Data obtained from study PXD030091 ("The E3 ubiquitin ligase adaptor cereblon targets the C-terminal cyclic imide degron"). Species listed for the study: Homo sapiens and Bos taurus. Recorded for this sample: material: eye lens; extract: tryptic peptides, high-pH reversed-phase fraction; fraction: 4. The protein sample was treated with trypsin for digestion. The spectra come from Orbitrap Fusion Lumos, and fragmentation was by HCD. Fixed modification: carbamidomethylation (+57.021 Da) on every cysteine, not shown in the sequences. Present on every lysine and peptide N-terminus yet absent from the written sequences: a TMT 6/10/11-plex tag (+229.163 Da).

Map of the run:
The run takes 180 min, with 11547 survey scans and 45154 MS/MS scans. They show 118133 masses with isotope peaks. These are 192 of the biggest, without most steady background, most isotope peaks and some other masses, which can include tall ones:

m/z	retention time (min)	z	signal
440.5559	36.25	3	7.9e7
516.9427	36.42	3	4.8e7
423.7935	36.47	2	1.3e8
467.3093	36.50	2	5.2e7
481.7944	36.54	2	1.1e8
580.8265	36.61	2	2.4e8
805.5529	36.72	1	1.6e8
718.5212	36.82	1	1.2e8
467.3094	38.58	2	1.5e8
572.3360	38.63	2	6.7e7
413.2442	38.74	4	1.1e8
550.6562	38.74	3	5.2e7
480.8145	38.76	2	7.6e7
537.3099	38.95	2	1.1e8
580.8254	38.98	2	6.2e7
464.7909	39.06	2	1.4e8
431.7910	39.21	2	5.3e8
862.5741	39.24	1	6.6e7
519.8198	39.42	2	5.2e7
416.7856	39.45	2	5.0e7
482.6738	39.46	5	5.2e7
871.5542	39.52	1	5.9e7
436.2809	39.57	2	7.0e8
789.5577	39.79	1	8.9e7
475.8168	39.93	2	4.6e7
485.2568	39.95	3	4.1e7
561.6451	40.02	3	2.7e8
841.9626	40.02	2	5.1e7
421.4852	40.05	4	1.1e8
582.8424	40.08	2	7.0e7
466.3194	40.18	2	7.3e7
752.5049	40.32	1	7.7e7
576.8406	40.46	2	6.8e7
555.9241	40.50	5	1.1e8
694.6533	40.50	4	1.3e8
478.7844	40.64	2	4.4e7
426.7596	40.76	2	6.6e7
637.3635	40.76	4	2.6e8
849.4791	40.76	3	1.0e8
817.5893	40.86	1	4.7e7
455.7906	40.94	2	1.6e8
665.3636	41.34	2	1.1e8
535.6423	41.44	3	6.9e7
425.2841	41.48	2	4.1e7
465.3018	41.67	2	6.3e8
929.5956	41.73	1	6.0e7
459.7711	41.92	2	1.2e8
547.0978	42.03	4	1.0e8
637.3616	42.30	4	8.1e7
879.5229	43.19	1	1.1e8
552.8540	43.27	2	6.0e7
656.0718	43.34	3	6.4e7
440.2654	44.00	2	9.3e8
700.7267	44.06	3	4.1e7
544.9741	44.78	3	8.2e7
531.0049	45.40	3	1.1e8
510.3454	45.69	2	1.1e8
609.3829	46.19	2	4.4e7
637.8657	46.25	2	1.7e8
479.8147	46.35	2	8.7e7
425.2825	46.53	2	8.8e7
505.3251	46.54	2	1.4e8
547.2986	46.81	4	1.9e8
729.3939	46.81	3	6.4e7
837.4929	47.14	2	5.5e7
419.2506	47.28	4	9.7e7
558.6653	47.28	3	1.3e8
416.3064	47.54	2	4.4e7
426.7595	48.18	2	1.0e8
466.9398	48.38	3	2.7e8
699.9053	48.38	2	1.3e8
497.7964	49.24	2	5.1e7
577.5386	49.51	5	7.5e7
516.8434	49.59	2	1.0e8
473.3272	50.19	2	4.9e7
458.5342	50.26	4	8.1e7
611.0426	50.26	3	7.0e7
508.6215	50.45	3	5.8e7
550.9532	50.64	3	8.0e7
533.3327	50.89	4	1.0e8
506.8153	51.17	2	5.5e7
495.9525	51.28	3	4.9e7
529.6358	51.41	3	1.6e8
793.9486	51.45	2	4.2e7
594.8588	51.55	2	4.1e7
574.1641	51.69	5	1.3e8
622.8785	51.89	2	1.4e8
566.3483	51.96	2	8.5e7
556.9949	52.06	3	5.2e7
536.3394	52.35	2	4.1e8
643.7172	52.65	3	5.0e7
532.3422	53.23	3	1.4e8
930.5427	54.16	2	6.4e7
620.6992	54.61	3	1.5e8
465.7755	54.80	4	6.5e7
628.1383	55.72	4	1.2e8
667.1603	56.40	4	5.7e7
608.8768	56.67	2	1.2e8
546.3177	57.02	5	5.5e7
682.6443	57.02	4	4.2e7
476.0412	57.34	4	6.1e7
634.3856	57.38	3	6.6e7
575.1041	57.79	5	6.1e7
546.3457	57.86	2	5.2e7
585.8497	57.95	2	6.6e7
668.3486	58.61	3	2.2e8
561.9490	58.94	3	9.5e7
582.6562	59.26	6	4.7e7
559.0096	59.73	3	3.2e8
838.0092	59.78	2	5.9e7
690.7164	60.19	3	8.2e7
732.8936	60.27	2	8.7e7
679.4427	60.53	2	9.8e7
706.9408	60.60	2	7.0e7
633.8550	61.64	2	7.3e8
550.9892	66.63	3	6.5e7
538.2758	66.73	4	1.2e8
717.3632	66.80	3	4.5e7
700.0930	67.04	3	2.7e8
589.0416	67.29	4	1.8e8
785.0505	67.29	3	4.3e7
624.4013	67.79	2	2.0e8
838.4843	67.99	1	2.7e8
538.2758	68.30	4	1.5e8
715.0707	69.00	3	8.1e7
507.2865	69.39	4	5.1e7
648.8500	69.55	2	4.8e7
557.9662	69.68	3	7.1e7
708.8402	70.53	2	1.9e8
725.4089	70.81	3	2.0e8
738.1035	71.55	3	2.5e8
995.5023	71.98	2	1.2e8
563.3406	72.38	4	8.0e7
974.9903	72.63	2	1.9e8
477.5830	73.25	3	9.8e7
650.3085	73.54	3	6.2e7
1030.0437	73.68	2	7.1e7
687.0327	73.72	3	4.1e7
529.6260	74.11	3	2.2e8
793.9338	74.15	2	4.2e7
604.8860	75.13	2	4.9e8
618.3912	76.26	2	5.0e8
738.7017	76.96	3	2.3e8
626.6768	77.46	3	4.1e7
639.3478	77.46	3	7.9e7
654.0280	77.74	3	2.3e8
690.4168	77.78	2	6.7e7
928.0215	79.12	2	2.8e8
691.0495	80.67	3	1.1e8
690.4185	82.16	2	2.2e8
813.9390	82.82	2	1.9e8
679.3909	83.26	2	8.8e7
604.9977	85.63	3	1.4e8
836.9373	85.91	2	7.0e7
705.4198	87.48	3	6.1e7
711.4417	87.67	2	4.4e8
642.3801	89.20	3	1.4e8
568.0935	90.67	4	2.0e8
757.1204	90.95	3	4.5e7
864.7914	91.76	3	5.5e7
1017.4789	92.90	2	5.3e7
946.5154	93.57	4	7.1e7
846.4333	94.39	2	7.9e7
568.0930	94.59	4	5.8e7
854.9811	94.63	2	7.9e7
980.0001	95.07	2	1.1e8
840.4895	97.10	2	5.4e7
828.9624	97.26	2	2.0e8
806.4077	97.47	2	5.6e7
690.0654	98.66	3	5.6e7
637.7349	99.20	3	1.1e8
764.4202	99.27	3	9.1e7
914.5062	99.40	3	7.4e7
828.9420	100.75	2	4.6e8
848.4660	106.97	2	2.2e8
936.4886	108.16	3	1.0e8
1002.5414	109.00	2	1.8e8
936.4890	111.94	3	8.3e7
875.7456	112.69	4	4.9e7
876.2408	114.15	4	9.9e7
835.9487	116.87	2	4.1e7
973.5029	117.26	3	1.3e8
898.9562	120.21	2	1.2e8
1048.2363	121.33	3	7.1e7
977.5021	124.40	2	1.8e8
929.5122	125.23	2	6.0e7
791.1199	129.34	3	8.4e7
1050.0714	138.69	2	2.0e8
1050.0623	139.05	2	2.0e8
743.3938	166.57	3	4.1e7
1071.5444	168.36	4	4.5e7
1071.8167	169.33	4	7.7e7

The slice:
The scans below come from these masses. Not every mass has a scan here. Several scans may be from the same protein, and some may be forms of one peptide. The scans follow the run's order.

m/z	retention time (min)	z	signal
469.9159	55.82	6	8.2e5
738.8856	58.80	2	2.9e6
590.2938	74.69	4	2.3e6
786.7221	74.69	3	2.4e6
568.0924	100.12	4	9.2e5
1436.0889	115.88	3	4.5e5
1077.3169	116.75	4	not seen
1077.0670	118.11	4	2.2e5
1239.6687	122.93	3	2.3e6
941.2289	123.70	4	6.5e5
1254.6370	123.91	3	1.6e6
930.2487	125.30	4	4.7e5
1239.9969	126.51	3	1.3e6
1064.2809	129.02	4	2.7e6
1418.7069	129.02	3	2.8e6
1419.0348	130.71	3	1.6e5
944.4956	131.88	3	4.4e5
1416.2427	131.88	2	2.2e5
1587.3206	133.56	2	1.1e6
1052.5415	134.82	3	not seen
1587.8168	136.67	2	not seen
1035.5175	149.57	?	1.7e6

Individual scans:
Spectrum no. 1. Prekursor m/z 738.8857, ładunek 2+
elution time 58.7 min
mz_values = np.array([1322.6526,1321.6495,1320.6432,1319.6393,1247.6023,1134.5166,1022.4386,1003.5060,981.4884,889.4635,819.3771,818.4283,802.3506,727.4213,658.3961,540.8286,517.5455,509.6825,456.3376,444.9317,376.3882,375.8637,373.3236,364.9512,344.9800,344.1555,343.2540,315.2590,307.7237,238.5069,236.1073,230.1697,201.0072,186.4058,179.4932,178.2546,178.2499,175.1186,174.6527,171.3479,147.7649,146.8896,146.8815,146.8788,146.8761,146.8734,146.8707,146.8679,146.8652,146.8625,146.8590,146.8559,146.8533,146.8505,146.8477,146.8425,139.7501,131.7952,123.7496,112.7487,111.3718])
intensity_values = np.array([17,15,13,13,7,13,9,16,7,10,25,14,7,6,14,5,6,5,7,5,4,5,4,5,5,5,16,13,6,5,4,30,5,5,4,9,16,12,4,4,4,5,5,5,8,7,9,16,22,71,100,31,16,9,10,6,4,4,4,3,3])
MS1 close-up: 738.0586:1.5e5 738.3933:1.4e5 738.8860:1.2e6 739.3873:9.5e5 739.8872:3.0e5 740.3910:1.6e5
Ions assigned: [(175.1186, "y1"), (230.1697, "whole tag"), (315.2590, "a1"), (343.2540, "b1"), (344.1555, "y3-NH3"), (456.3376, "b2"), (658.3961, "b4"), (802.3506, "y7-NH3"), (818.4283, "b5"), (819.3771, "y7"), (889.4635, "b6"), (1003.5060, "b7"), (1134.5166, "y10")]
Best hit: LLSDCANIGER
Confidence in the match: 0.99

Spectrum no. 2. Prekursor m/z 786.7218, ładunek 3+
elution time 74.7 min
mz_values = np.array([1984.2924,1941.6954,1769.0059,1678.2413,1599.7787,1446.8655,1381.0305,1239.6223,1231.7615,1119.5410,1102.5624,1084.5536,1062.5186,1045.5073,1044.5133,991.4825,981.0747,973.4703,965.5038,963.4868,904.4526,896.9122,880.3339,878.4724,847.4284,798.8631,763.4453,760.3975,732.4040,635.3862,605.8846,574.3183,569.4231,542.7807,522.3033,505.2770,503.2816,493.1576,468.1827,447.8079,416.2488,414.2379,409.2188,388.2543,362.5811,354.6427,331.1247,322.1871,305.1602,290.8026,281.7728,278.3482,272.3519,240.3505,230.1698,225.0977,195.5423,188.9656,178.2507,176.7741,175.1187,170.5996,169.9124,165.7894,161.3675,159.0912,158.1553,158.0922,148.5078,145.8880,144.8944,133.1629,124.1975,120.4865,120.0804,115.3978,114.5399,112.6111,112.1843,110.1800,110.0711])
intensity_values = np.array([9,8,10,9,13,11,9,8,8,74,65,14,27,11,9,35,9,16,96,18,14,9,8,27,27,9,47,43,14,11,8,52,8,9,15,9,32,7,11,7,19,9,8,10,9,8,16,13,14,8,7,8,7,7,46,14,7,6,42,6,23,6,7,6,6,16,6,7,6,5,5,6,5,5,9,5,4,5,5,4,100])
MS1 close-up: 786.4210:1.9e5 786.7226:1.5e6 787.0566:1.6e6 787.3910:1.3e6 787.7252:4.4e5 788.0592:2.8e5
Ions assigned: [(110.0711, "imm. H"), (120.0804, "imm. F"), (158.0922, "y1-NH3"), (159.0912, "imm. W"), (175.1187, "y1"), (225.0977, "int HS"), (230.1698, "whole tag"), (305.1602, "y2-NH3"), (322.1871, "y2"), (331.1247, "int SDQ"), (388.2543, "a1"), (409.2188, "y3"), (416.2488, "b1"), (468.1827, "int HSDQ"), (503.2816, "b2"), (505.2770, "y4-NH3"), (522.3033, "y4"), (542.7807, "y9-H2O^2+"), (574.3183, "b3"), (635.3862, "y5"), (732.4040, "a4"), (760.3975, "b4"), (763.4453, "y6"), (847.4284, "b5"), (878.4724, "y7"), (904.4526, "b6"), (963.4868, "a7"), (965.5038, "y8"), (973.4703, "b7-H2O"), (991.4825, "b7"), (1044.5133, "b8-H2O"), (1045.5073, "b8-H2O isotope"), (1062.5186, "b8"), (1084.5536, "y9-H2O"), (1102.5624, "y9"), (1119.5410, "b9"), (1239.6223, "y10")]
Best hit: WSAWSGSAGHHSDQLLSFR
Confidence in the match: 0.99

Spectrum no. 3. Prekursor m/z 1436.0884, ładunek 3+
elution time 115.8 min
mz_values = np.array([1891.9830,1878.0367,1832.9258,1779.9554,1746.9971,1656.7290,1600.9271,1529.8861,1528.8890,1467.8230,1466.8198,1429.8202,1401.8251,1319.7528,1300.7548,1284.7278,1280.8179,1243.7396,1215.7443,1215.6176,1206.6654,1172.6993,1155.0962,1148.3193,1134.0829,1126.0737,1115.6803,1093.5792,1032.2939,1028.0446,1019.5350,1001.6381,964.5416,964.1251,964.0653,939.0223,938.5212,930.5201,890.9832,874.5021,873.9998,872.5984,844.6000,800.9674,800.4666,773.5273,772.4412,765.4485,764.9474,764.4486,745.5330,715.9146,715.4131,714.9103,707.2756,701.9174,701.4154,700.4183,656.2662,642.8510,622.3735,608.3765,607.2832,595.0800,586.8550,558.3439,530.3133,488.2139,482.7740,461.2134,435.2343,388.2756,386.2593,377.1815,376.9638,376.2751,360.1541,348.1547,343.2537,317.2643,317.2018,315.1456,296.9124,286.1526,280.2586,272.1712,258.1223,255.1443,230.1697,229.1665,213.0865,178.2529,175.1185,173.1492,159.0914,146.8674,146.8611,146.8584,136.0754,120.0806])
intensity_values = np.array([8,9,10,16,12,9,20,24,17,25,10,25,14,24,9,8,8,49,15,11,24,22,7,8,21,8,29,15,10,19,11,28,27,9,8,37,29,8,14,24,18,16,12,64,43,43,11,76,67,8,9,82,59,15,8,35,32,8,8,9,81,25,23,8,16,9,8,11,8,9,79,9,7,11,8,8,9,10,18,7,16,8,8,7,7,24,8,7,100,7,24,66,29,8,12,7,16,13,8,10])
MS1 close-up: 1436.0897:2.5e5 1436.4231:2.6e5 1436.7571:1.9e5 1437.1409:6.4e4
Ions assigned: [(120.0806, "imm. F"), (136.0754, "imm. Y"), (159.0914, "imm. W"), (175.1185, "y1"), (213.0865, "int PD"), (230.1697, "whole tag"), (255.1443, "y2-NH3"), (258.1223, "int AW"), (272.1712, "y2"), (286.1526, "int WV"), (315.1456, "int GAW"), (317.2018, "b1"), (348.1547, "int AFE"), (360.1541, "int PDF"), (388.2756, "a2"), (435.2343, "y3"), (461.2134, "int FQGQ"), (482.7740, "y6^2+"), (488.2139, "int PDFQ"), (530.3133, "int KGD"), (558.3439, "b6^2+"), (586.8550, "b7^2+"), (607.2832, "y5"), (622.3735, "b8^2+"), (700.4183, "int KVEN"), (701.4154, "int KVEN isotope"), (715.4131, "b9^2+"), (715.9146, "b9^2+ isotope"), (745.5330, "a3"), (764.9474, "b10^2+"), (765.4485, "b10^2+ isotope"), (773.5273, "b3"), (800.4666, "b11^2+"), (800.9674, "b11^2+ isotope"), (844.6000, "a4"), (872.5984, "b4"), (873.9998, "b12^2+"), (874.5021, "b12^2+ isotope"), (938.5212, "b13^2+"), (939.0223, "b13^2+ isotope"), (964.5416, "y6"), (1001.6381, "b5"), (1019.5350, "y15-NH3^2+"), (1028.0446, "y15^2+"), (1093.5792, "y7"), (1115.6803, "b6"), (1134.0829, "y17^2+"), (1172.6993, "b7"), (1206.6654, "y8"), (1215.6176, "y18^2+"), (1215.7443, "a8"), (1243.7396, "b8"), (1319.7528, "y9"), (1401.8251, "a9"), (1429.8202, "b9"), (1466.8198, "y10"), (1467.8230, "y10 isotope"), (1528.8890, "b10"), (1529.8861, "b10 isotope"), (1746.9971, "b12"), (1779.9554, "y13")]
Best hit: SVKVENGAWVAFEYPDFQGQQFILEKGDYPR isolated at M+1
Confidence in the match: 0.90

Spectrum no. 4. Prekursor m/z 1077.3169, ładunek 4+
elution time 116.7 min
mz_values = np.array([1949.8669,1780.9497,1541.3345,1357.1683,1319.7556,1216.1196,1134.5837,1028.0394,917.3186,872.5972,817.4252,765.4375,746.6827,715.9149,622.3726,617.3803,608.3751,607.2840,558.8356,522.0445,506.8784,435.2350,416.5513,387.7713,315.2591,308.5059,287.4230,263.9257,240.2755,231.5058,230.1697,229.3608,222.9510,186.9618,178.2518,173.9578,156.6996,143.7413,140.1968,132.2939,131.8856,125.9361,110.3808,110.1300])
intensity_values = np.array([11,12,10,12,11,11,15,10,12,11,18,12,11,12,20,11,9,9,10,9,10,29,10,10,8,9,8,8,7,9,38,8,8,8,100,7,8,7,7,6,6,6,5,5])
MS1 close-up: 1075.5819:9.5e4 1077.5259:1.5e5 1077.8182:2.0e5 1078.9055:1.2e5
Ions assigned: [(230.1697, "whole tag"), (435.2350, "y3"), (607.2840, "y5"), (622.3726, "b8^2+"), (872.5972, "b4"), (1134.5837, "y17^2+"), (1216.1196, "y18^2+"), (1319.7556, "y9"), (1780.9497, "y13")]
Best hit: SVKVENGAWVAFEYPDFQGQ[Deamidated]QFILEKGDYPR
Confidence in the match: 0.40
Competing matches: SVKVENGAWVAFEYPDFQGQQ[Deamidated]FILEKGDYPR (0.30); SVKVEN[Deamidated]GAWVAFEYPDFQGQQFILEKGDYPR (0.10)

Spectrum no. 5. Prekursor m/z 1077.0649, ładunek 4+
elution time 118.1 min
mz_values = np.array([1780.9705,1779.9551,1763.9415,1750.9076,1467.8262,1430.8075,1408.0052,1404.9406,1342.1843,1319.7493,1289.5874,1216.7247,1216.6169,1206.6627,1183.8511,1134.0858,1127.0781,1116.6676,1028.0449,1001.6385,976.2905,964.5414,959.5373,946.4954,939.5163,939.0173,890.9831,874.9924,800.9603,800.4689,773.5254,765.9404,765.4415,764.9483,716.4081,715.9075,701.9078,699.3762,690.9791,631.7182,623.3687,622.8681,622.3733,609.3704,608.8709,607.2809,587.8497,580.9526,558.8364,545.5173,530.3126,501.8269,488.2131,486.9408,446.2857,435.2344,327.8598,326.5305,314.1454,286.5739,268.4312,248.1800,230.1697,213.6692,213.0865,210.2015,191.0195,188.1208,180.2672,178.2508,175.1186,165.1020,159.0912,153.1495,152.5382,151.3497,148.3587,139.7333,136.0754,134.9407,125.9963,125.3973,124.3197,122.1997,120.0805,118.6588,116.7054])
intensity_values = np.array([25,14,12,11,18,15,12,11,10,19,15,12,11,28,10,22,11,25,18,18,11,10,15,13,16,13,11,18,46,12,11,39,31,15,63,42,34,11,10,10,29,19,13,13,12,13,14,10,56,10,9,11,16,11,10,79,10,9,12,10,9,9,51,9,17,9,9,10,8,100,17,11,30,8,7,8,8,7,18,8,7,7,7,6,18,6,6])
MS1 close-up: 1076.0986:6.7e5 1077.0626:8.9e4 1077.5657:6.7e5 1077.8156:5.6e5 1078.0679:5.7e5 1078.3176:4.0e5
Ions assigned: [(120.0805, "imm. F"), (136.0754, "imm. Y"), (159.0912, "imm. W"), (175.1186, "y1"), (230.1697, "whole tag"), (314.1454, "int QGQ"), (435.2344, "y3"), (488.2131, "int PDFQ"), (530.3126, "int KGD"), (607.2809, "y5"), (622.3733, "b8^2+"), (622.8681, "b8^2+ isotope"), (623.3687, "b8^2+ 2nd isotope"), (764.9483, "b10^2+"), (773.5254, "b3"), (800.4689, "b11^2+"), (964.5414, "y6"), (1001.6385, "b5"), (1028.0449, "y15^2+"), (1134.0858, "y17^2+"), (1206.6627, "y8"), (1319.7493, "y9"), (1779.9551, "y13"), (1780.9705, "y13 isotope")]
Best hit: SVKVENGAWVAFEYPDFQGQQFILEKGDYPR
Confidence in the match: 0.90

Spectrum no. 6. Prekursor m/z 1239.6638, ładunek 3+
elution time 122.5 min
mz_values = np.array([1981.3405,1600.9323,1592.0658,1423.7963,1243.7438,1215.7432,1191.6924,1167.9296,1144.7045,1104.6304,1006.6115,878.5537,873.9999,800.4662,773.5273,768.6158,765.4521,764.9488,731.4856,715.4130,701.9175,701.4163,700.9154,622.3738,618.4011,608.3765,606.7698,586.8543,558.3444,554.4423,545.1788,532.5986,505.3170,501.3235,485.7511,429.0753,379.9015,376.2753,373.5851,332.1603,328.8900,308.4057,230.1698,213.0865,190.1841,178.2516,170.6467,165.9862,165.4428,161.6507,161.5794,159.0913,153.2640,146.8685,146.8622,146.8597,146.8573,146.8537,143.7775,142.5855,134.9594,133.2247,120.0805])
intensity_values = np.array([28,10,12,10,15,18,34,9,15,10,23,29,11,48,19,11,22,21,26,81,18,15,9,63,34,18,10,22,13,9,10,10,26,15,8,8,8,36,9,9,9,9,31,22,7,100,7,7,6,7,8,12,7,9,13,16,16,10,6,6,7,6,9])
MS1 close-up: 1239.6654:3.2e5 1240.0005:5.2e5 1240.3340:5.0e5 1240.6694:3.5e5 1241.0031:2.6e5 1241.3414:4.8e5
Relative to scan 5, this peptide measures about 588.26 Da lighter. The peaks in common include that scan's b3, b8^2+, b10^2+ and b11^2+. Moved by the same mass: scan 5's y6 to 376.2753 (y1 here), y8 to 618.4011 (y3 here), y9 to 731.4856 (y4 here), y13 to 1191.6924 (y8 here).
Ions assigned: [(120.0805, "imm. F"), (159.0913, "imm. W"), (213.0865, "int PD"), (230.1698, "whole tag"), (376.2753, "y1"), (501.3235, "b5^2+"), (505.3170, "y2"), (558.3444, "b6^2+"), (586.8543, "b7^2+"), (618.4011, "y3"), (622.3738, "b8^2+"), (715.4130, "b9^2+"), (731.4856, "y4"), (764.9488, "b10^2+"), (765.4521, "b10^2+ isotope"), (773.5273, "b3"), (800.4662, "b11^2+"), (873.9999, "b12^2+"), (878.5537, "y5"), (1006.6115, "y6"), (1191.6924, "y8"), (1215.7432, "a8"), (1243.7438, "b8")]
Best hit: SVKVENGAWVAFEYPDFQGQQFILEK
Confidence in the match: 0.99

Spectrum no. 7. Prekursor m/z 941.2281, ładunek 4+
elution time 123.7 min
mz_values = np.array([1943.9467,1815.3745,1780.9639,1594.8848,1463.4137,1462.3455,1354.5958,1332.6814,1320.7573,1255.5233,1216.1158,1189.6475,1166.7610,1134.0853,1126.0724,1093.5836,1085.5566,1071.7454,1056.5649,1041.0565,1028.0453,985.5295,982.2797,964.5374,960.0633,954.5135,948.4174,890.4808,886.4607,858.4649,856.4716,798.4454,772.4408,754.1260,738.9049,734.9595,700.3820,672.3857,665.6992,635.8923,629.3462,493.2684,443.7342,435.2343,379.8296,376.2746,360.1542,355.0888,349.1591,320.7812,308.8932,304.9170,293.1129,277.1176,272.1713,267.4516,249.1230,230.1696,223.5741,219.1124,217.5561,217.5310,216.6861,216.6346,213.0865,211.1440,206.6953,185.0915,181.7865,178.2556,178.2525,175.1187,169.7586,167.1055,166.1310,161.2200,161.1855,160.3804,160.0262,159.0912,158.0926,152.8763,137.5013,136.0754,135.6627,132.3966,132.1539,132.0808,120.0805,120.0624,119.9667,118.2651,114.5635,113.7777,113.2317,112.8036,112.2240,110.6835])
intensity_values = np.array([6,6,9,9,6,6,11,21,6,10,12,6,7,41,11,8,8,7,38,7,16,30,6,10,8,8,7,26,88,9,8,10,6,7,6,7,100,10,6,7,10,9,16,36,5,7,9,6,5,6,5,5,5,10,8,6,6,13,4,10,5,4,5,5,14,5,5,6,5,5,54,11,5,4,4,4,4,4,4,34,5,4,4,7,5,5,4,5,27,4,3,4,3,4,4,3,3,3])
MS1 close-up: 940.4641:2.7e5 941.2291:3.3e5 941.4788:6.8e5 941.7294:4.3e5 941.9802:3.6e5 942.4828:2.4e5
Compared with scan 5, the neutral mass is about 543.35 Da lighter. Shared peaks include scan 5's y1, y3, y6, y15^2+ and y17^2+.
Ions assigned: [(120.0805, "imm. F"), (136.0754, "imm. Y"), (158.0926, "y1-NH3"), (159.0912, "imm. W"), (175.1187, "y1"), (185.0915, "int PD-CO"), (213.0865, "int PD"), (219.1124, "int AF"), (230.1696, "whole tag"), (249.1230, "int FE-CO"), (272.1713, "y2"), (277.1176, "int FE"), (293.1129, "int EY"), (360.1542, "int PDF"), (435.2343, "y3"), (629.3462, "b4"), (672.3857, "a5"), (700.3820, "b5"), (858.4649, "a6"), (886.4607, "b6"), (890.4808, "y13^2+"), (954.5135, "y14^2+"), (964.5374, "y6"), (985.5295, "b7"), (1028.0453, "y15^2+"), (1056.5649, "b8"), (1085.5566, "y16^2+"), (1093.5836, "y7"), (1134.0853, "y17^2+"), (1189.6475, "y8-NH3"), (1332.6814, "b10"), (1594.8848, "y11")]
Best hit: VENGAWVAFEYPDFQGQQFILEKGDYPR
Confidence in the match: 0.99

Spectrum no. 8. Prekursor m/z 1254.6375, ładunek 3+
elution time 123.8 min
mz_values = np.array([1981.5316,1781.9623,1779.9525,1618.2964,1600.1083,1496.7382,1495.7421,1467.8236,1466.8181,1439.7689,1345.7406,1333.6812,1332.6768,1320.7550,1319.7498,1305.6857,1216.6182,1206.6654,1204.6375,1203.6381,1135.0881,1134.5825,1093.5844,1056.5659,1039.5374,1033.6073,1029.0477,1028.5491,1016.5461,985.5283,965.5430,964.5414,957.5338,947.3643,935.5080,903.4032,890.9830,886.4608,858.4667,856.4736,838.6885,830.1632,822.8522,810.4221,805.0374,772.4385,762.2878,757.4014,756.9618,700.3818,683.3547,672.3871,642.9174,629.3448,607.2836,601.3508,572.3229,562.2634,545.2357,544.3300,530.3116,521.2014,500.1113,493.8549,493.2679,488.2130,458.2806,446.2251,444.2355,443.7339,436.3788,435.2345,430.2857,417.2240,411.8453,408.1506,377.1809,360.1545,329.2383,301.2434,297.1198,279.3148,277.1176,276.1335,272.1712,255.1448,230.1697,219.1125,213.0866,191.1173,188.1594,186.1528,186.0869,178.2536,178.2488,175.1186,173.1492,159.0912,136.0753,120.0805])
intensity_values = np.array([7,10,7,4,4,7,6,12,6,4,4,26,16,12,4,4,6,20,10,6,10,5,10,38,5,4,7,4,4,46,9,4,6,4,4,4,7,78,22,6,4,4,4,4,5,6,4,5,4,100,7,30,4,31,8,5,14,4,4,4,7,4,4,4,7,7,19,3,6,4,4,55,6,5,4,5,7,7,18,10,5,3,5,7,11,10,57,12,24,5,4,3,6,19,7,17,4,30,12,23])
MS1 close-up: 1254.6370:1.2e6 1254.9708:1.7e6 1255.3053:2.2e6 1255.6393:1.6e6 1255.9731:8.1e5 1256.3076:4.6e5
Same neutral mass as scan 7, at another charge and at about the same time. Recurring here: that scan's b7, b8, b10, y1, y2, y3, y6 and y7.
Ions assigned: [(120.0805, "imm. F"), (136.0753, "imm. Y"), (159.0912, "imm. W"), (175.1186, "y1"), (186.0869, "int QG"), (191.1173, "int AF-CO"), (213.0866, "int PD"), (219.1125, "int AF"), (230.1697, "whole tag"), (255.1448, "y2-NH3"), (272.1712, "y2"), (276.1335, "int FQ"), (277.1176, "int FE"), (301.2434, "a1"), (329.2383, "b1"), (360.1545, "int PDF"), (417.2240, "y3-H2O"), (430.2857, "a2"), (435.2345, "y3"), (458.2806, "b2"), (488.2130, "int PDFQ"), (530.3116, "int KGD"), (544.3300, "a3"), (545.2357, "int PDFQG"), (572.3229, "b3"), (601.3508, "a4"), (607.2836, "y5"), (629.3448, "b4"), (672.3871, "a5"), (683.3547, "b5-NH3"), (700.3818, "b5"), (858.4667, "a6"), (886.4608, "b6"), (957.5338, "a7"), (964.5414, "y6"), (985.5283, "b7"), (1039.5374, "b8-NH3"), (1056.5659, "b8"), (1093.5844, "y7"), (1203.6381, "b9"), (1206.6654, "y8"), (1319.7498, "y9"), (1332.6768, "b10"), (1333.6812, "b10 isotope"), (1466.8181, "y10"), (1495.7421, "b11"), (1496.7382, "b11 isotope"), (1779.9525, "y13")]
Best hit: VENGAWVAFEYPDFQGQQFILEKGDYPR
Confidence in the match: 0.99

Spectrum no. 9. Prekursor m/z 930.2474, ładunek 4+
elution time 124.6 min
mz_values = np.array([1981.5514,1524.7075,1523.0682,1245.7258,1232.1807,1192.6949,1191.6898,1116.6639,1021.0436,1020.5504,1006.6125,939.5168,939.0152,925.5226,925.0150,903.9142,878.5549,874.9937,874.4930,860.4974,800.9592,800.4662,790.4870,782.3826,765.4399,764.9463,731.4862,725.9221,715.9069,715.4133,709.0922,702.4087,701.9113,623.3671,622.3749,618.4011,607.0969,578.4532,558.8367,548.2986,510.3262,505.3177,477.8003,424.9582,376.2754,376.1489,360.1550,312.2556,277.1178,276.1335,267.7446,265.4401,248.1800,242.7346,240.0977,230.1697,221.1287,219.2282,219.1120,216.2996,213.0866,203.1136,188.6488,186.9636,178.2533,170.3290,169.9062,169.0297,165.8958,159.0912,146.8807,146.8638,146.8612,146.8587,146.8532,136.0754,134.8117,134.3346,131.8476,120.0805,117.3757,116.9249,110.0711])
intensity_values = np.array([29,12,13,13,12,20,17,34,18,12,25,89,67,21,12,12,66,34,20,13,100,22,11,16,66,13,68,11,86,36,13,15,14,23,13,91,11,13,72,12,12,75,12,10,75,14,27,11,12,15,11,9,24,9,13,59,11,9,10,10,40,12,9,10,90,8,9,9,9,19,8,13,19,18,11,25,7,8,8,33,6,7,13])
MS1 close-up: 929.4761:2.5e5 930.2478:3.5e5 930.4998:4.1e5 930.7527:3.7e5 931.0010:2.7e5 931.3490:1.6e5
Against scan 6, the neutral mass is about 0.99 Da heavier. The peaks in common include that scan's y1, y2, y3, y4, y5, y6 and y8. Shifted by that mass, divided by the ion's charge: that scan's b6^2+ to 558.8367, b9^2+ to 715.9069, b10^2+ to 765.4399, b11^2+ to 800.9592, b12^2+ to 874.4930.
Ions assigned: [(120.0805, "imm. F"), (136.0754, "imm. Y"), (159.0912, "imm. W"), (213.0866, "int PD"), (219.1120, "int AF"), (230.1697, "whole tag"), (276.1335, "int FQ"), (277.1178, "int FE"), (360.1550, "int PDF"), (376.1489, "int YPD"), (376.2754, "y1"), (505.3177, "y2"), (558.8367, "b6^2+"), (618.4011, "y3"), (715.9069, "b9^2+"), (731.4862, "y4"), (765.4399, "b10^2+"), (800.9592, "b11^2+"), (874.4930, "b12^2+"), (874.9937, "b12^2+ isotope"), (878.5549, "y5"), (939.0152, "b13^2+"), (939.5168, "b13^2+ isotope"), (1006.6125, "y6"), (1020.5504, "b14^2+"), (1021.0436, "b14^2+ isotope"), (1116.6639, "b6"), (1191.6898, "y8"), (1192.6949, "y8 isotope")]
Best hit: SVKVEN[Deamidated]GAWVAFEYPDFQGQQFILEK
Confidence in the match: 0.90

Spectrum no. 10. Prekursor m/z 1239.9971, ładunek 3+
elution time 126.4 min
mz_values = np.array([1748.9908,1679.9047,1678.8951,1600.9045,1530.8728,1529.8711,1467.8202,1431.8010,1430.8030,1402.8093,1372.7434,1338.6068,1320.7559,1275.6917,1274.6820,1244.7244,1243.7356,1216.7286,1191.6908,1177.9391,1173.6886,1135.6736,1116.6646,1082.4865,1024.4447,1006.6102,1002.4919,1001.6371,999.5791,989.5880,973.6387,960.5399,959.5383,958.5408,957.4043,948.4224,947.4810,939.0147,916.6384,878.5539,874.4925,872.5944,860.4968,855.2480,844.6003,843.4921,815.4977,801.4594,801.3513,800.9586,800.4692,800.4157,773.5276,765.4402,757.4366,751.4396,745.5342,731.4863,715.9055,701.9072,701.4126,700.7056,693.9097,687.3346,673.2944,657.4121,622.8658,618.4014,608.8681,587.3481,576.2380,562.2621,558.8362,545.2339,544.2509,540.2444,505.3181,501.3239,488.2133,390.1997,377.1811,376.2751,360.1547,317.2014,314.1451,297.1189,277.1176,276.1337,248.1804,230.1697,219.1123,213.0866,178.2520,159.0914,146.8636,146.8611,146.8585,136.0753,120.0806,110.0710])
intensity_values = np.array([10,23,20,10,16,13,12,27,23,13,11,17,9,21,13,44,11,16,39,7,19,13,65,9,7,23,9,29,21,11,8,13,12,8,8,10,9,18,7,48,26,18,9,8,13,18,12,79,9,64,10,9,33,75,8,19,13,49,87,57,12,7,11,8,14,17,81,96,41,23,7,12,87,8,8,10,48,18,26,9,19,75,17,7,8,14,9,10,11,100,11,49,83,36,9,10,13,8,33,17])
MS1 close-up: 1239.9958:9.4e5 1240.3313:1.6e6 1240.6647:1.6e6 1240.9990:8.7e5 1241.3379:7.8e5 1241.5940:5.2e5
The same neutral mass as scan 9, in a different charge state, but 2 min later. Shared peaks include scan 9's b13^2+, y1, y2, y3, y4, y5, y6 and y8.
Ions assigned: [(120.0806, "imm. F"), (136.0753, "imm. Y"), (159.0914, "imm. W"), (213.0866, "int PD"), (219.1123, "int AF"), (230.1697, "whole tag"), (276.1337, "int FQ"), (277.1176, "int FE"), (314.1451, "int QGQ"), (317.2014, "b1"), (360.1547, "int PDF"), (376.2751, "y1"), (488.2133, "int PDFQ"), (501.3239, "b5^2+"), (505.3181, "y2"), (545.2339, "int PDFQG"), (558.8362, "b6^2+"), (587.3481, "b7^2+"), (618.4014, "y3"), (622.8658, "b8^2+"), (673.2944, "int PDFQGQ"), (701.4126, "int KVEN[Deamidated]"), (715.9055, "b9^2+"), (731.4863, "y4"), (745.5342, "a3"), (765.4402, "b10^2+"), (773.5276, "b3"), (800.9586, "b11^2+"), (801.4594, "b11^2+ isotope"), (844.6003, "a4"), (872.5944, "b4"), (874.4925, "b12^2+"), (878.5539, "y5"), (939.0147, "b13^2+"), (973.6387, "a5"), (989.5880, "y6-NH3"), (1001.6371, "b5"), (1006.6102, "y6"), (1116.6646, "b6"), (1173.6886, "b7"), (1191.6908, "y8"), (1216.7286, "a8"), (1244.7244, "b8"), (1402.8093, "a9"), (1430.8030, "b9"), (1431.8010, "b9 isotope"), (1529.8711, "b10"), (1530.8728, "b10 isotope"), (1600.9045, "b11"), (1678.8951, "y12"), (1679.9047, "y12 isotope")]
Best hit: SVKVEN[Deamidated]GAWVAFEYPDFQGQQFILEK
Confidence in the match: 0.99

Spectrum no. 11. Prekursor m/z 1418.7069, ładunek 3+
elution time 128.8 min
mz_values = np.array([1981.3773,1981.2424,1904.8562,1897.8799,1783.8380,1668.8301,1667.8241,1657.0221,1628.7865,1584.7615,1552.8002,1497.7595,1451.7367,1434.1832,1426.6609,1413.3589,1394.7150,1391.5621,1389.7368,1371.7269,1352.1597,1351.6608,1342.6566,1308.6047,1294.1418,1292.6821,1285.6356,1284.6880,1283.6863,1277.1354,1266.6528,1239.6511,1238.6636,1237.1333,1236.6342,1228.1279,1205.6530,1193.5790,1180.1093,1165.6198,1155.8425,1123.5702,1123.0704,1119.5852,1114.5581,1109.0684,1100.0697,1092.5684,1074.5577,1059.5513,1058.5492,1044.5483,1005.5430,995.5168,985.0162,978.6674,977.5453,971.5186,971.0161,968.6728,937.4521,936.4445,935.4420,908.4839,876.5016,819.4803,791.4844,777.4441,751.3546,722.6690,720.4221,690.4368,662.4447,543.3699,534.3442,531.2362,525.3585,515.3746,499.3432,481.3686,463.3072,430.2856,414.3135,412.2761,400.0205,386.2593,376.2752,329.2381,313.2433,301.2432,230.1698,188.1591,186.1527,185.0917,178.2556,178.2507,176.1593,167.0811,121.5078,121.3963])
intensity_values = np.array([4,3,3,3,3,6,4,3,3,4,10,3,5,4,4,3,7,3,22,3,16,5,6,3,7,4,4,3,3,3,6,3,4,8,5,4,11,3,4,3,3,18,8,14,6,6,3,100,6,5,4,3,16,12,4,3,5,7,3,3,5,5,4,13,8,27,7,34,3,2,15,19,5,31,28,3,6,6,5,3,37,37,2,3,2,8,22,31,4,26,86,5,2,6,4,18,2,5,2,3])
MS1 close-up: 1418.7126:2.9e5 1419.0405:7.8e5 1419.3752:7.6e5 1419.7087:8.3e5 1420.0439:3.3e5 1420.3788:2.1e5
Ions assigned: [(167.0811, "int PS-H2O"), (185.0917, "int PS"), (230.1698, "whole tag"), (301.2432, "a1"), (329.2381, "b1"), (376.2752, "y1"), (412.2761, "b2-H2O"), (430.2856, "b2"), (463.3072, "y2"), (515.3746, "a3"), (525.3585, "b3-H2O"), (534.3442, "y3"), (543.3699, "b3"), (662.4447, "a4"), (690.4368, "b4"), (720.4221, "y4"), (777.4441, "y5"), (791.4844, "a5"), (819.4803, "b5"), (876.5016, "b6"), (908.4839, "y6"), (977.5453, "a7"), (985.0162, "b13^2+"), (995.5168, "y7"), (1005.5430, "b7"), (1058.5492, "b14^2+"), (1074.5577, "y8-H2O"), (1092.5684, "y8"), (1114.5581, "b15-NH3^2+"), (1119.5852, "b8"), (1123.0704, "b15^2+"), (1123.5702, "b15^2+ isotope"), (1205.6530, "y9"), (1228.1279, "b17-NH3^2+"), (1236.6342, "b17^2+"), (1237.1333, "b17^2+ isotope"), (1238.6636, "a9"), (1239.6511, "a9 isotope"), (1266.6528, "b9"), (1285.6356, "b18-NH3^2+"), (1292.6821, "y10"), (1294.1418, "b18^2+"), (1342.6566, "b19-H2O^2+"), (1351.6608, "b19^2+"), (1371.7269, "y11-H2O"), (1389.7368, "y11"), (1394.7150, "b10"), (1451.7367, "b11"), (1552.8002, "y12"), (1667.8241, "y13"), (1668.8301, "y13 isotope")]
Best hit: VTLFEGENFQGCKFELNDDYPSLPSMGWASK
Confidence in the match: 0.99

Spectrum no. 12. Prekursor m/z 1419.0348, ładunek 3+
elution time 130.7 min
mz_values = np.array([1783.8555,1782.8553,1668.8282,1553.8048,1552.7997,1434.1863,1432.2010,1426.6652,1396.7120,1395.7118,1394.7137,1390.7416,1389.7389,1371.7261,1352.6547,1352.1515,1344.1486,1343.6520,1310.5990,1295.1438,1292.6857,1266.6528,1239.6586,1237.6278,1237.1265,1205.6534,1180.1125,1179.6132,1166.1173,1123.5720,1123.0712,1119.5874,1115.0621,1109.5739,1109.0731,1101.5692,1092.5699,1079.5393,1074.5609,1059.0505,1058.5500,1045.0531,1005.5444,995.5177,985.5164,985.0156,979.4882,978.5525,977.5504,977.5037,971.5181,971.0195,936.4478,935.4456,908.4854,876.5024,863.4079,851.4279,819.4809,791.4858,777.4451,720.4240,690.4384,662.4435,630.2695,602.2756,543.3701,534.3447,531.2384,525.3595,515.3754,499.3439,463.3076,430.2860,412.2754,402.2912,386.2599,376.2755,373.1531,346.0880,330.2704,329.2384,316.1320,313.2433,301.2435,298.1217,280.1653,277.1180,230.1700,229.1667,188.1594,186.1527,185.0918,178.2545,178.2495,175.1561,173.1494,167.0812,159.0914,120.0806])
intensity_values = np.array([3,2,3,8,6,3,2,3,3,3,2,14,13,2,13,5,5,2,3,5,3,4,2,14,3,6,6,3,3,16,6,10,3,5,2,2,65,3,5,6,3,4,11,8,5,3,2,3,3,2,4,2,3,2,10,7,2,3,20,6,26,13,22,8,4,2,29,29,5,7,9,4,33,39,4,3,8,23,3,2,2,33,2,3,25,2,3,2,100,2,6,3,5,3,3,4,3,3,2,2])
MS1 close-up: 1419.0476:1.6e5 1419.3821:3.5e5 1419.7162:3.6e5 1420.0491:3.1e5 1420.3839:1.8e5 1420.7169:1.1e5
Relative to scan 11, this peptide measures about 0.98 Da heavier. Recurring here: that scan's y5, y6, y7, y8, y9, y10, y11 and y12. Moved by the same mass, divided by the ion's charge: scan 11's b17^2+ to 1237.1265, b19^2+ to 1352.1515.
Ions assigned: [(120.0806, "imm. F"), (159.0914, "imm. W"), (167.0812, "int PS-H2O"), (185.0918, "int PS"), (230.1700, "whole tag"), (277.1180, "int FE"), (298.1217, "int PSM-H2O"), (301.2435, "a1"), (316.1320, "int PSM"), (329.2384, "b1"), (346.0880, "int N[Deamidated]DD"), (373.1531, "int PSMG"), (376.2755, "y1"), (402.2912, "a2"), (412.2754, "b2-H2O"), (430.2860, "b2"), (463.3076, "y2"), (515.3754, "a3"), (525.3595, "b3-H2O"), (534.3447, "y3"), (543.3701, "b3"), (630.2695, "int PSMGWA"), (662.4435, "a4"), (690.4384, "b4"), (720.4240, "y4"), (777.4451, "y5"), (791.4858, "a5"), (819.4809, "b5"), (876.5024, "b6"), (908.4854, "y6"), (977.5037, "y7-H2O"), (977.5504, "a7"), (978.5525, "a7 isotope"), (985.0156, "b13^2+"), (985.5164, "b13^2+ isotope"), (995.5177, "y7"), (1005.5444, "b7"), (1058.5500, "b14^2+"), (1059.0505, "b14^2+ isotope"), (1074.5609, "y8-H2O"), (1092.5699, "y8"), (1101.5692, "b8-H2O"), (1119.5874, "b8"), (1123.0712, "b15^2+"), (1179.6132, "b16^2+"), (1180.1125, "b16^2+ isotope"), (1205.6534, "y9"), (1237.1265, "b17^2+"), (1266.6528, "b9"), (1292.6857, "y10"), (1343.6520, "b19-NH3^2+"), (1344.1486, "b19-NH3^2+ isotope"), (1352.1515, "b19^2+"), (1352.6547, "b19^2+ isotope"), (1371.7261, "y11-H2O"), (1389.7389, "y11"), (1390.7416, "y11 isotope"), (1394.7137, "b10"), (1395.7118, "b10 isotope"), (1396.7120, "b10 2nd isotope"), (1552.7997, "y12"), (1553.8048, "y12 isotope"), (1782.8553, "y14"), (1783.8555, "y14 isotope")]
Best hit: VTLFEGENFQGCKFELN[Deamidated]DDYPSLPSMGWASK
Confidence in the match: 0.65
Competing matches: VTLFEGENFQ[Deamidated]GCKFELNDDYPSLPSMGWASK (0.25)

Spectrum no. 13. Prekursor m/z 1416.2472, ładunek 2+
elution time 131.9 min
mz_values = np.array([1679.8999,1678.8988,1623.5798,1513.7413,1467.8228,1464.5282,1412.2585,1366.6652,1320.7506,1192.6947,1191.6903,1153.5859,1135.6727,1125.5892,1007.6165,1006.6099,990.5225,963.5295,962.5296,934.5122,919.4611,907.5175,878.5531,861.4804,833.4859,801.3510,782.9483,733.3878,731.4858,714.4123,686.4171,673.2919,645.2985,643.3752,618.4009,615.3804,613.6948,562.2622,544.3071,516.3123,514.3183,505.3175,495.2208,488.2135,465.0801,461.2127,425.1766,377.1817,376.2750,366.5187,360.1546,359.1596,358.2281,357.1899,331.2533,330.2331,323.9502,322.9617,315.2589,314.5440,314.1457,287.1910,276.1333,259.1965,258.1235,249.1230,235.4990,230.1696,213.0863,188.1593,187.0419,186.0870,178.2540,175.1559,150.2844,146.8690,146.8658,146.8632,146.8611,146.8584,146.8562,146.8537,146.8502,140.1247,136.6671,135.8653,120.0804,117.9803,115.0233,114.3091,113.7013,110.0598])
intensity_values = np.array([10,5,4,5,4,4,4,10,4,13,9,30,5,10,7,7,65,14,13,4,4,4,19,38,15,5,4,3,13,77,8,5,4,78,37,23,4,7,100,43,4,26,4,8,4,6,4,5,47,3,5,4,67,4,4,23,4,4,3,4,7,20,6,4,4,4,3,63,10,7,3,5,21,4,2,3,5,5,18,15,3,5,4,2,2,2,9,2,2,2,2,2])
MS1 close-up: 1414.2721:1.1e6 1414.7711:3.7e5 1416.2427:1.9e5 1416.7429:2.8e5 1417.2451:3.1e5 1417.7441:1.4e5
Relative to scan 6, this peptide measures about 885.49 Da lighter. Recurring here: scan 6's y1, y2, y3, y4, y5, y6 and y8.
Ions assigned: [(120.0804, "imm. F"), (186.0870, "int QG"), (213.0863, "int PD"), (230.1696, "whole tag"), (258.1235, "int AW"), (259.1965, "a1"), (276.1333, "int FQ"), (287.1910, "b1"), (314.1457, "int QGQ"), (330.2331, "a2"), (357.1899, "int AWV"), (358.2281, "b2"), (360.1546, "int PDF"), (376.2750, "y1"), (461.2127, "int FQGQ"), (488.2135, "int PDFQ"), (505.3175, "y2"), (516.3123, "a3"), (544.3071, "b3"), (615.3804, "a4"), (618.4009, "y3"), (643.3752, "b4"), (673.2919, "int PDFQGQ"), (686.4171, "a5"), (714.4123, "b5"), (731.4858, "y4"), (833.4859, "a6"), (861.4804, "b6"), (878.5531, "y5"), (962.5296, "a7"), (963.5295, "a7 isotope"), (990.5225, "b7"), (1006.6099, "y6"), (1007.6165, "y6 isotope"), (1125.5892, "a8"), (1153.5859, "b8"), (1191.6903, "y8"), (1192.6947, "y8 isotope"), (1678.8988, "y12")]
Best hit: GAWVAFEYPDFQGQQFILEK
Confidence in the match: 0.99

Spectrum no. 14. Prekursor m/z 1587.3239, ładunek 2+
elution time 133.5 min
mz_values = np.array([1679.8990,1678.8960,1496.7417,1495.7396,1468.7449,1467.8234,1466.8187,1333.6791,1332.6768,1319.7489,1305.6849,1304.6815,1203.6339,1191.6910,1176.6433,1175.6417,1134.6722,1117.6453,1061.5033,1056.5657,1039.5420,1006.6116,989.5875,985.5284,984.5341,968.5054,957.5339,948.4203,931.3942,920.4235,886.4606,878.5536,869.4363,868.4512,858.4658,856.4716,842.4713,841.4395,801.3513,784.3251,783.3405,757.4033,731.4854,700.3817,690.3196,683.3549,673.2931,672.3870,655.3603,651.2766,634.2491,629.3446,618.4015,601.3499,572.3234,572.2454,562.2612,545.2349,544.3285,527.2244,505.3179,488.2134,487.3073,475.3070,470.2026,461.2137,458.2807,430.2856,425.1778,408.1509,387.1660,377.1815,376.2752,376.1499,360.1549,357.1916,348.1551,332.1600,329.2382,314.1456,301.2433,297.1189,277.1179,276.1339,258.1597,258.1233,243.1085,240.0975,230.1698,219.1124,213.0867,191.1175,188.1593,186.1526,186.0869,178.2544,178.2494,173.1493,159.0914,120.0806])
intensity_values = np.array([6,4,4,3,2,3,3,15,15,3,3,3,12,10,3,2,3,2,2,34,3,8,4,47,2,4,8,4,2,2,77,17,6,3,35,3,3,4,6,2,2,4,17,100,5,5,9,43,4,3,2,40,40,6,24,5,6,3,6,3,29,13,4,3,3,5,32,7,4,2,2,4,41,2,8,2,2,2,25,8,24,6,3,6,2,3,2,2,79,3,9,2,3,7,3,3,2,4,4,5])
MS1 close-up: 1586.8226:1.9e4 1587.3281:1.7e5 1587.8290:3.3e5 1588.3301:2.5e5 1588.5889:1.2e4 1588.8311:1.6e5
Against scan 13, the neutral mass is about 342.15 Da heavier. Recurring here: scan 13's y1, y2, y3, y4, y5, y6, y8 and y12. Shifted by that mass: scan 13's b1 to 629.3446 (b4 here), b2 to 700.3817 (b5 here), b3 to 886.4606 (b6 here), b4 to 985.5284 (b7 here), b5 to 1056.5657 (b8 here).
Ions assigned: [(120.0806, "imm. F"), (159.0914, "imm. W"), (186.0869, "int QG"), (191.1175, "int AF-CO"), (213.0867, "int PD"), (219.1124, "int AF"), (230.1698, "whole tag"), (243.1085, "int NGA"), (258.1233, "int AW"), (276.1339, "int FQ"), (277.1179, "int FE"), (301.2433, "a1"), (314.1456, "int QGQ"), (329.2382, "b1"), (348.1551, "int AFE"), (357.1916, "int AWV"), (360.1549, "int PDF"), (376.1499, "int YPD"), (376.2752, "y1"), (430.2856, "a2"), (458.2807, "b2"), (461.2137, "int FQGQ"), (487.3073, "y2-H2O"), (488.2134, "int PDFQ"), (505.3179, "y2"), (544.3285, "a3"), (545.2349, "int PDFQG"), (572.3234, "b3"), (601.3499, "a4"), (618.4015, "y3"), (629.3446, "b4"), (672.3870, "a5"), (673.2931, "int PDFQGQ"), (683.3549, "b5-NH3"), (700.3817, "b5"), (731.4854, "y4"), (858.4658, "a6"), (868.4512, "b6-H2O"), (869.4363, "b6-NH3"), (878.5536, "y5"), (886.4606, "b6"), (957.5339, "a7"), (968.5054, "b7-NH3"), (985.5284, "b7"), (989.5875, "y6-NH3"), (1006.6116, "y6"), (1039.5420, "b8-NH3"), (1056.5657, "b8"), (1117.6453, "y7-NH3"), (1134.6722, "y7"), (1175.6417, "a9"), (1176.6433, "a9 isotope"), (1191.6910, "y8"), (1203.6339, "b9"), (1304.6815, "a10"), (1305.6849, "a10 isotope"), (1319.7489, "y9"), (1332.6768, "b10"), (1333.6791, "b10 isotope"), (1466.8187, "y10"), (1467.8234, "y10 isotope"), (1495.7396, "b11"), (1496.7417, "b11 isotope"), (1678.8960, "y12"), (1679.8990, "y12 isotope")]
Best hit: VENGAWVAFEYPDFQGQQFILEK
Confidence in the match: 0.99

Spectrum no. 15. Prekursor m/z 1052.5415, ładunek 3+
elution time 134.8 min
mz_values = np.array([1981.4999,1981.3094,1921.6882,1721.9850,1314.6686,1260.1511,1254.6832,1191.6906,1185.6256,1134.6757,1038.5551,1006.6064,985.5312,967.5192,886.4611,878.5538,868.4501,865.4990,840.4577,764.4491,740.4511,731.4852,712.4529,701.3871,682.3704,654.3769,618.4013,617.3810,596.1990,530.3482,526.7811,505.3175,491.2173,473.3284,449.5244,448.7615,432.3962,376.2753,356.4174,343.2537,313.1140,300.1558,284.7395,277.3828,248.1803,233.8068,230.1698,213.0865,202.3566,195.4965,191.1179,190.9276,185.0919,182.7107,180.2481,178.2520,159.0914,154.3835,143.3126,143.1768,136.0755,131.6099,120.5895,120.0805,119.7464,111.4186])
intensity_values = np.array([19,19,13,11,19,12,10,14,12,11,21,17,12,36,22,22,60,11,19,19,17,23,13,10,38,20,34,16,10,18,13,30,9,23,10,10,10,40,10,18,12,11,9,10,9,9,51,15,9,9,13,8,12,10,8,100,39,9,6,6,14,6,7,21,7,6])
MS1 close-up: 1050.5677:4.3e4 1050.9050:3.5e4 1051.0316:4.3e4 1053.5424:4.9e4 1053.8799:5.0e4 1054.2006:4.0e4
Ions assigned: none made
Best hit: unidentified

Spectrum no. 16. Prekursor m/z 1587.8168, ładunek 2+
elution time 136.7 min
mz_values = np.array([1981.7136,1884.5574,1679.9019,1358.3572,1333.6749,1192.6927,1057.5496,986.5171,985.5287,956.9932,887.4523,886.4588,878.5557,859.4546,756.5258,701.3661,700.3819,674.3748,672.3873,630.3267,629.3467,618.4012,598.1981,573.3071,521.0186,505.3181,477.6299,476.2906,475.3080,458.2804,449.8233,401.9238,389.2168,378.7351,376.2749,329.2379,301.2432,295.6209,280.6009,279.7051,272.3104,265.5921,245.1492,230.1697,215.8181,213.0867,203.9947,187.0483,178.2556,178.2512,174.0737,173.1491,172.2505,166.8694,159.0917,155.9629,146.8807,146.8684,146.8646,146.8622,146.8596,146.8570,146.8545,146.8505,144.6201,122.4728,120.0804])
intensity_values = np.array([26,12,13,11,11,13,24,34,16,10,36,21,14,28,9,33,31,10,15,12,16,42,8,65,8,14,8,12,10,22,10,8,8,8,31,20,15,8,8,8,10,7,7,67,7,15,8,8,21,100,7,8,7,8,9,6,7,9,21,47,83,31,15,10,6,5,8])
Compared with scan 14, this peptide measures about 0.99 Da heavier. Shared peaks include scan 14's b1, b2, y1, y2, y3 and y5. Shifted by that mass: that scan's b3 to 573.3071, b4 to 630.3267, b5 to 701.3661, b6 to 887.4523, b7 to 986.5171.
Ions assigned: [(120.0804, "imm. F"), (159.0917, "imm. W"), (230.1697, "whole tag"), (301.2432, "a1"), (329.2379, "b1"), (376.2749, "y1"), (389.2168, "int QFI"), (458.2804, "b2"), (505.3181, "y2"), (573.3071, "b3"), (618.4012, "y3"), (630.3267, "b4"), (701.3661, "b5"), (859.4546, "a6"), (878.5557, "y5"), (887.4523, "b6"), (986.5171, "b7"), (1057.5496, "b8")]
Best hit: VEN[Deamidated]GAWVAFEYPDFQGQQFILEK
Confidence in the match: 0.98

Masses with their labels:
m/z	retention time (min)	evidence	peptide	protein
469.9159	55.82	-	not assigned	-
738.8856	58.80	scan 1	LLSDCANIGER	CRYBA2
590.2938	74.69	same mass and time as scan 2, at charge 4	WSAWSGSAGHHSDQLLSFR	CRYBA2
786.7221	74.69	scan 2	WSAWSGSAGHHSDQLLSFR	CRYBA2
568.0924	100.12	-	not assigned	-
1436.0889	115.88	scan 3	SVKVENGAWVAFEYPDFQGQQFILEKGDYPR isolated at M+1	CRYBA2
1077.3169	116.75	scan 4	SVKVENGAWVAFEYPDFQGQ[Deamidated]QFILEKGDYPR (only a guess)	CRYBA2, if the peptide is right
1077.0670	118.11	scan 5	SVKVENGAWVAFEYPDFQGQQFILEKGDYPR	CRYBA2
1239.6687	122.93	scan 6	SVKVENGAWVAFEYPDFQGQQFILEK	CRYBA2
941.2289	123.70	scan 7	VENGAWVAFEYPDFQGQQFILEKGDYPR	CRYBA2
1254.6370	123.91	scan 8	VENGAWVAFEYPDFQGQQFILEKGDYPR	CRYBA2
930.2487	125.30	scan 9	SVKVEN[Deamidated]GAWVAFEYPDFQGQQFILEK	CRYBA2
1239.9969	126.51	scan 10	SVKVEN[Deamidated]GAWVAFEYPDFQGQQFILEK	CRYBA2
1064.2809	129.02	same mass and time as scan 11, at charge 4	VTLFEGENFQGCKFELNDDYPSLPSMGWASK	CRYBA2
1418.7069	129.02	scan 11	VTLFEGENFQGCKFELNDDYPSLPSMGWASK	CRYBA2
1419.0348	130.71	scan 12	VTLFEGENFQGCKFELN[Deamidated]DDYPSLPSMGWASK (site uncertain)	CRYBA2
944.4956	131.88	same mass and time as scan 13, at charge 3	GAWVAFEYPDFQGQQFILEK	CRYBA2
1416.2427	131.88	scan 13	GAWVAFEYPDFQGQQFILEK	CRYBA2
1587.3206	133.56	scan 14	VENGAWVAFEYPDFQGQQFILEK	CRYBA2
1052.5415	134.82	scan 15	not assigned	-
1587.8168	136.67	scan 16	VEN[Deamidated]GAWVAFEYPDFQGQQFILEK	CRYBA2
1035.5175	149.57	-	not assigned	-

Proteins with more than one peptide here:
- Scans 1, 2, 3, 5, 6, 7, 8, 9, 10, 11, 12, 13, 14 and 16: 8 peptides of Beta-crystallin A2 (CRYBA2, P26444). These scans cover residues 29-39, 47-96 and 108-138 of its 197 residues. Scan 4 may belong here too.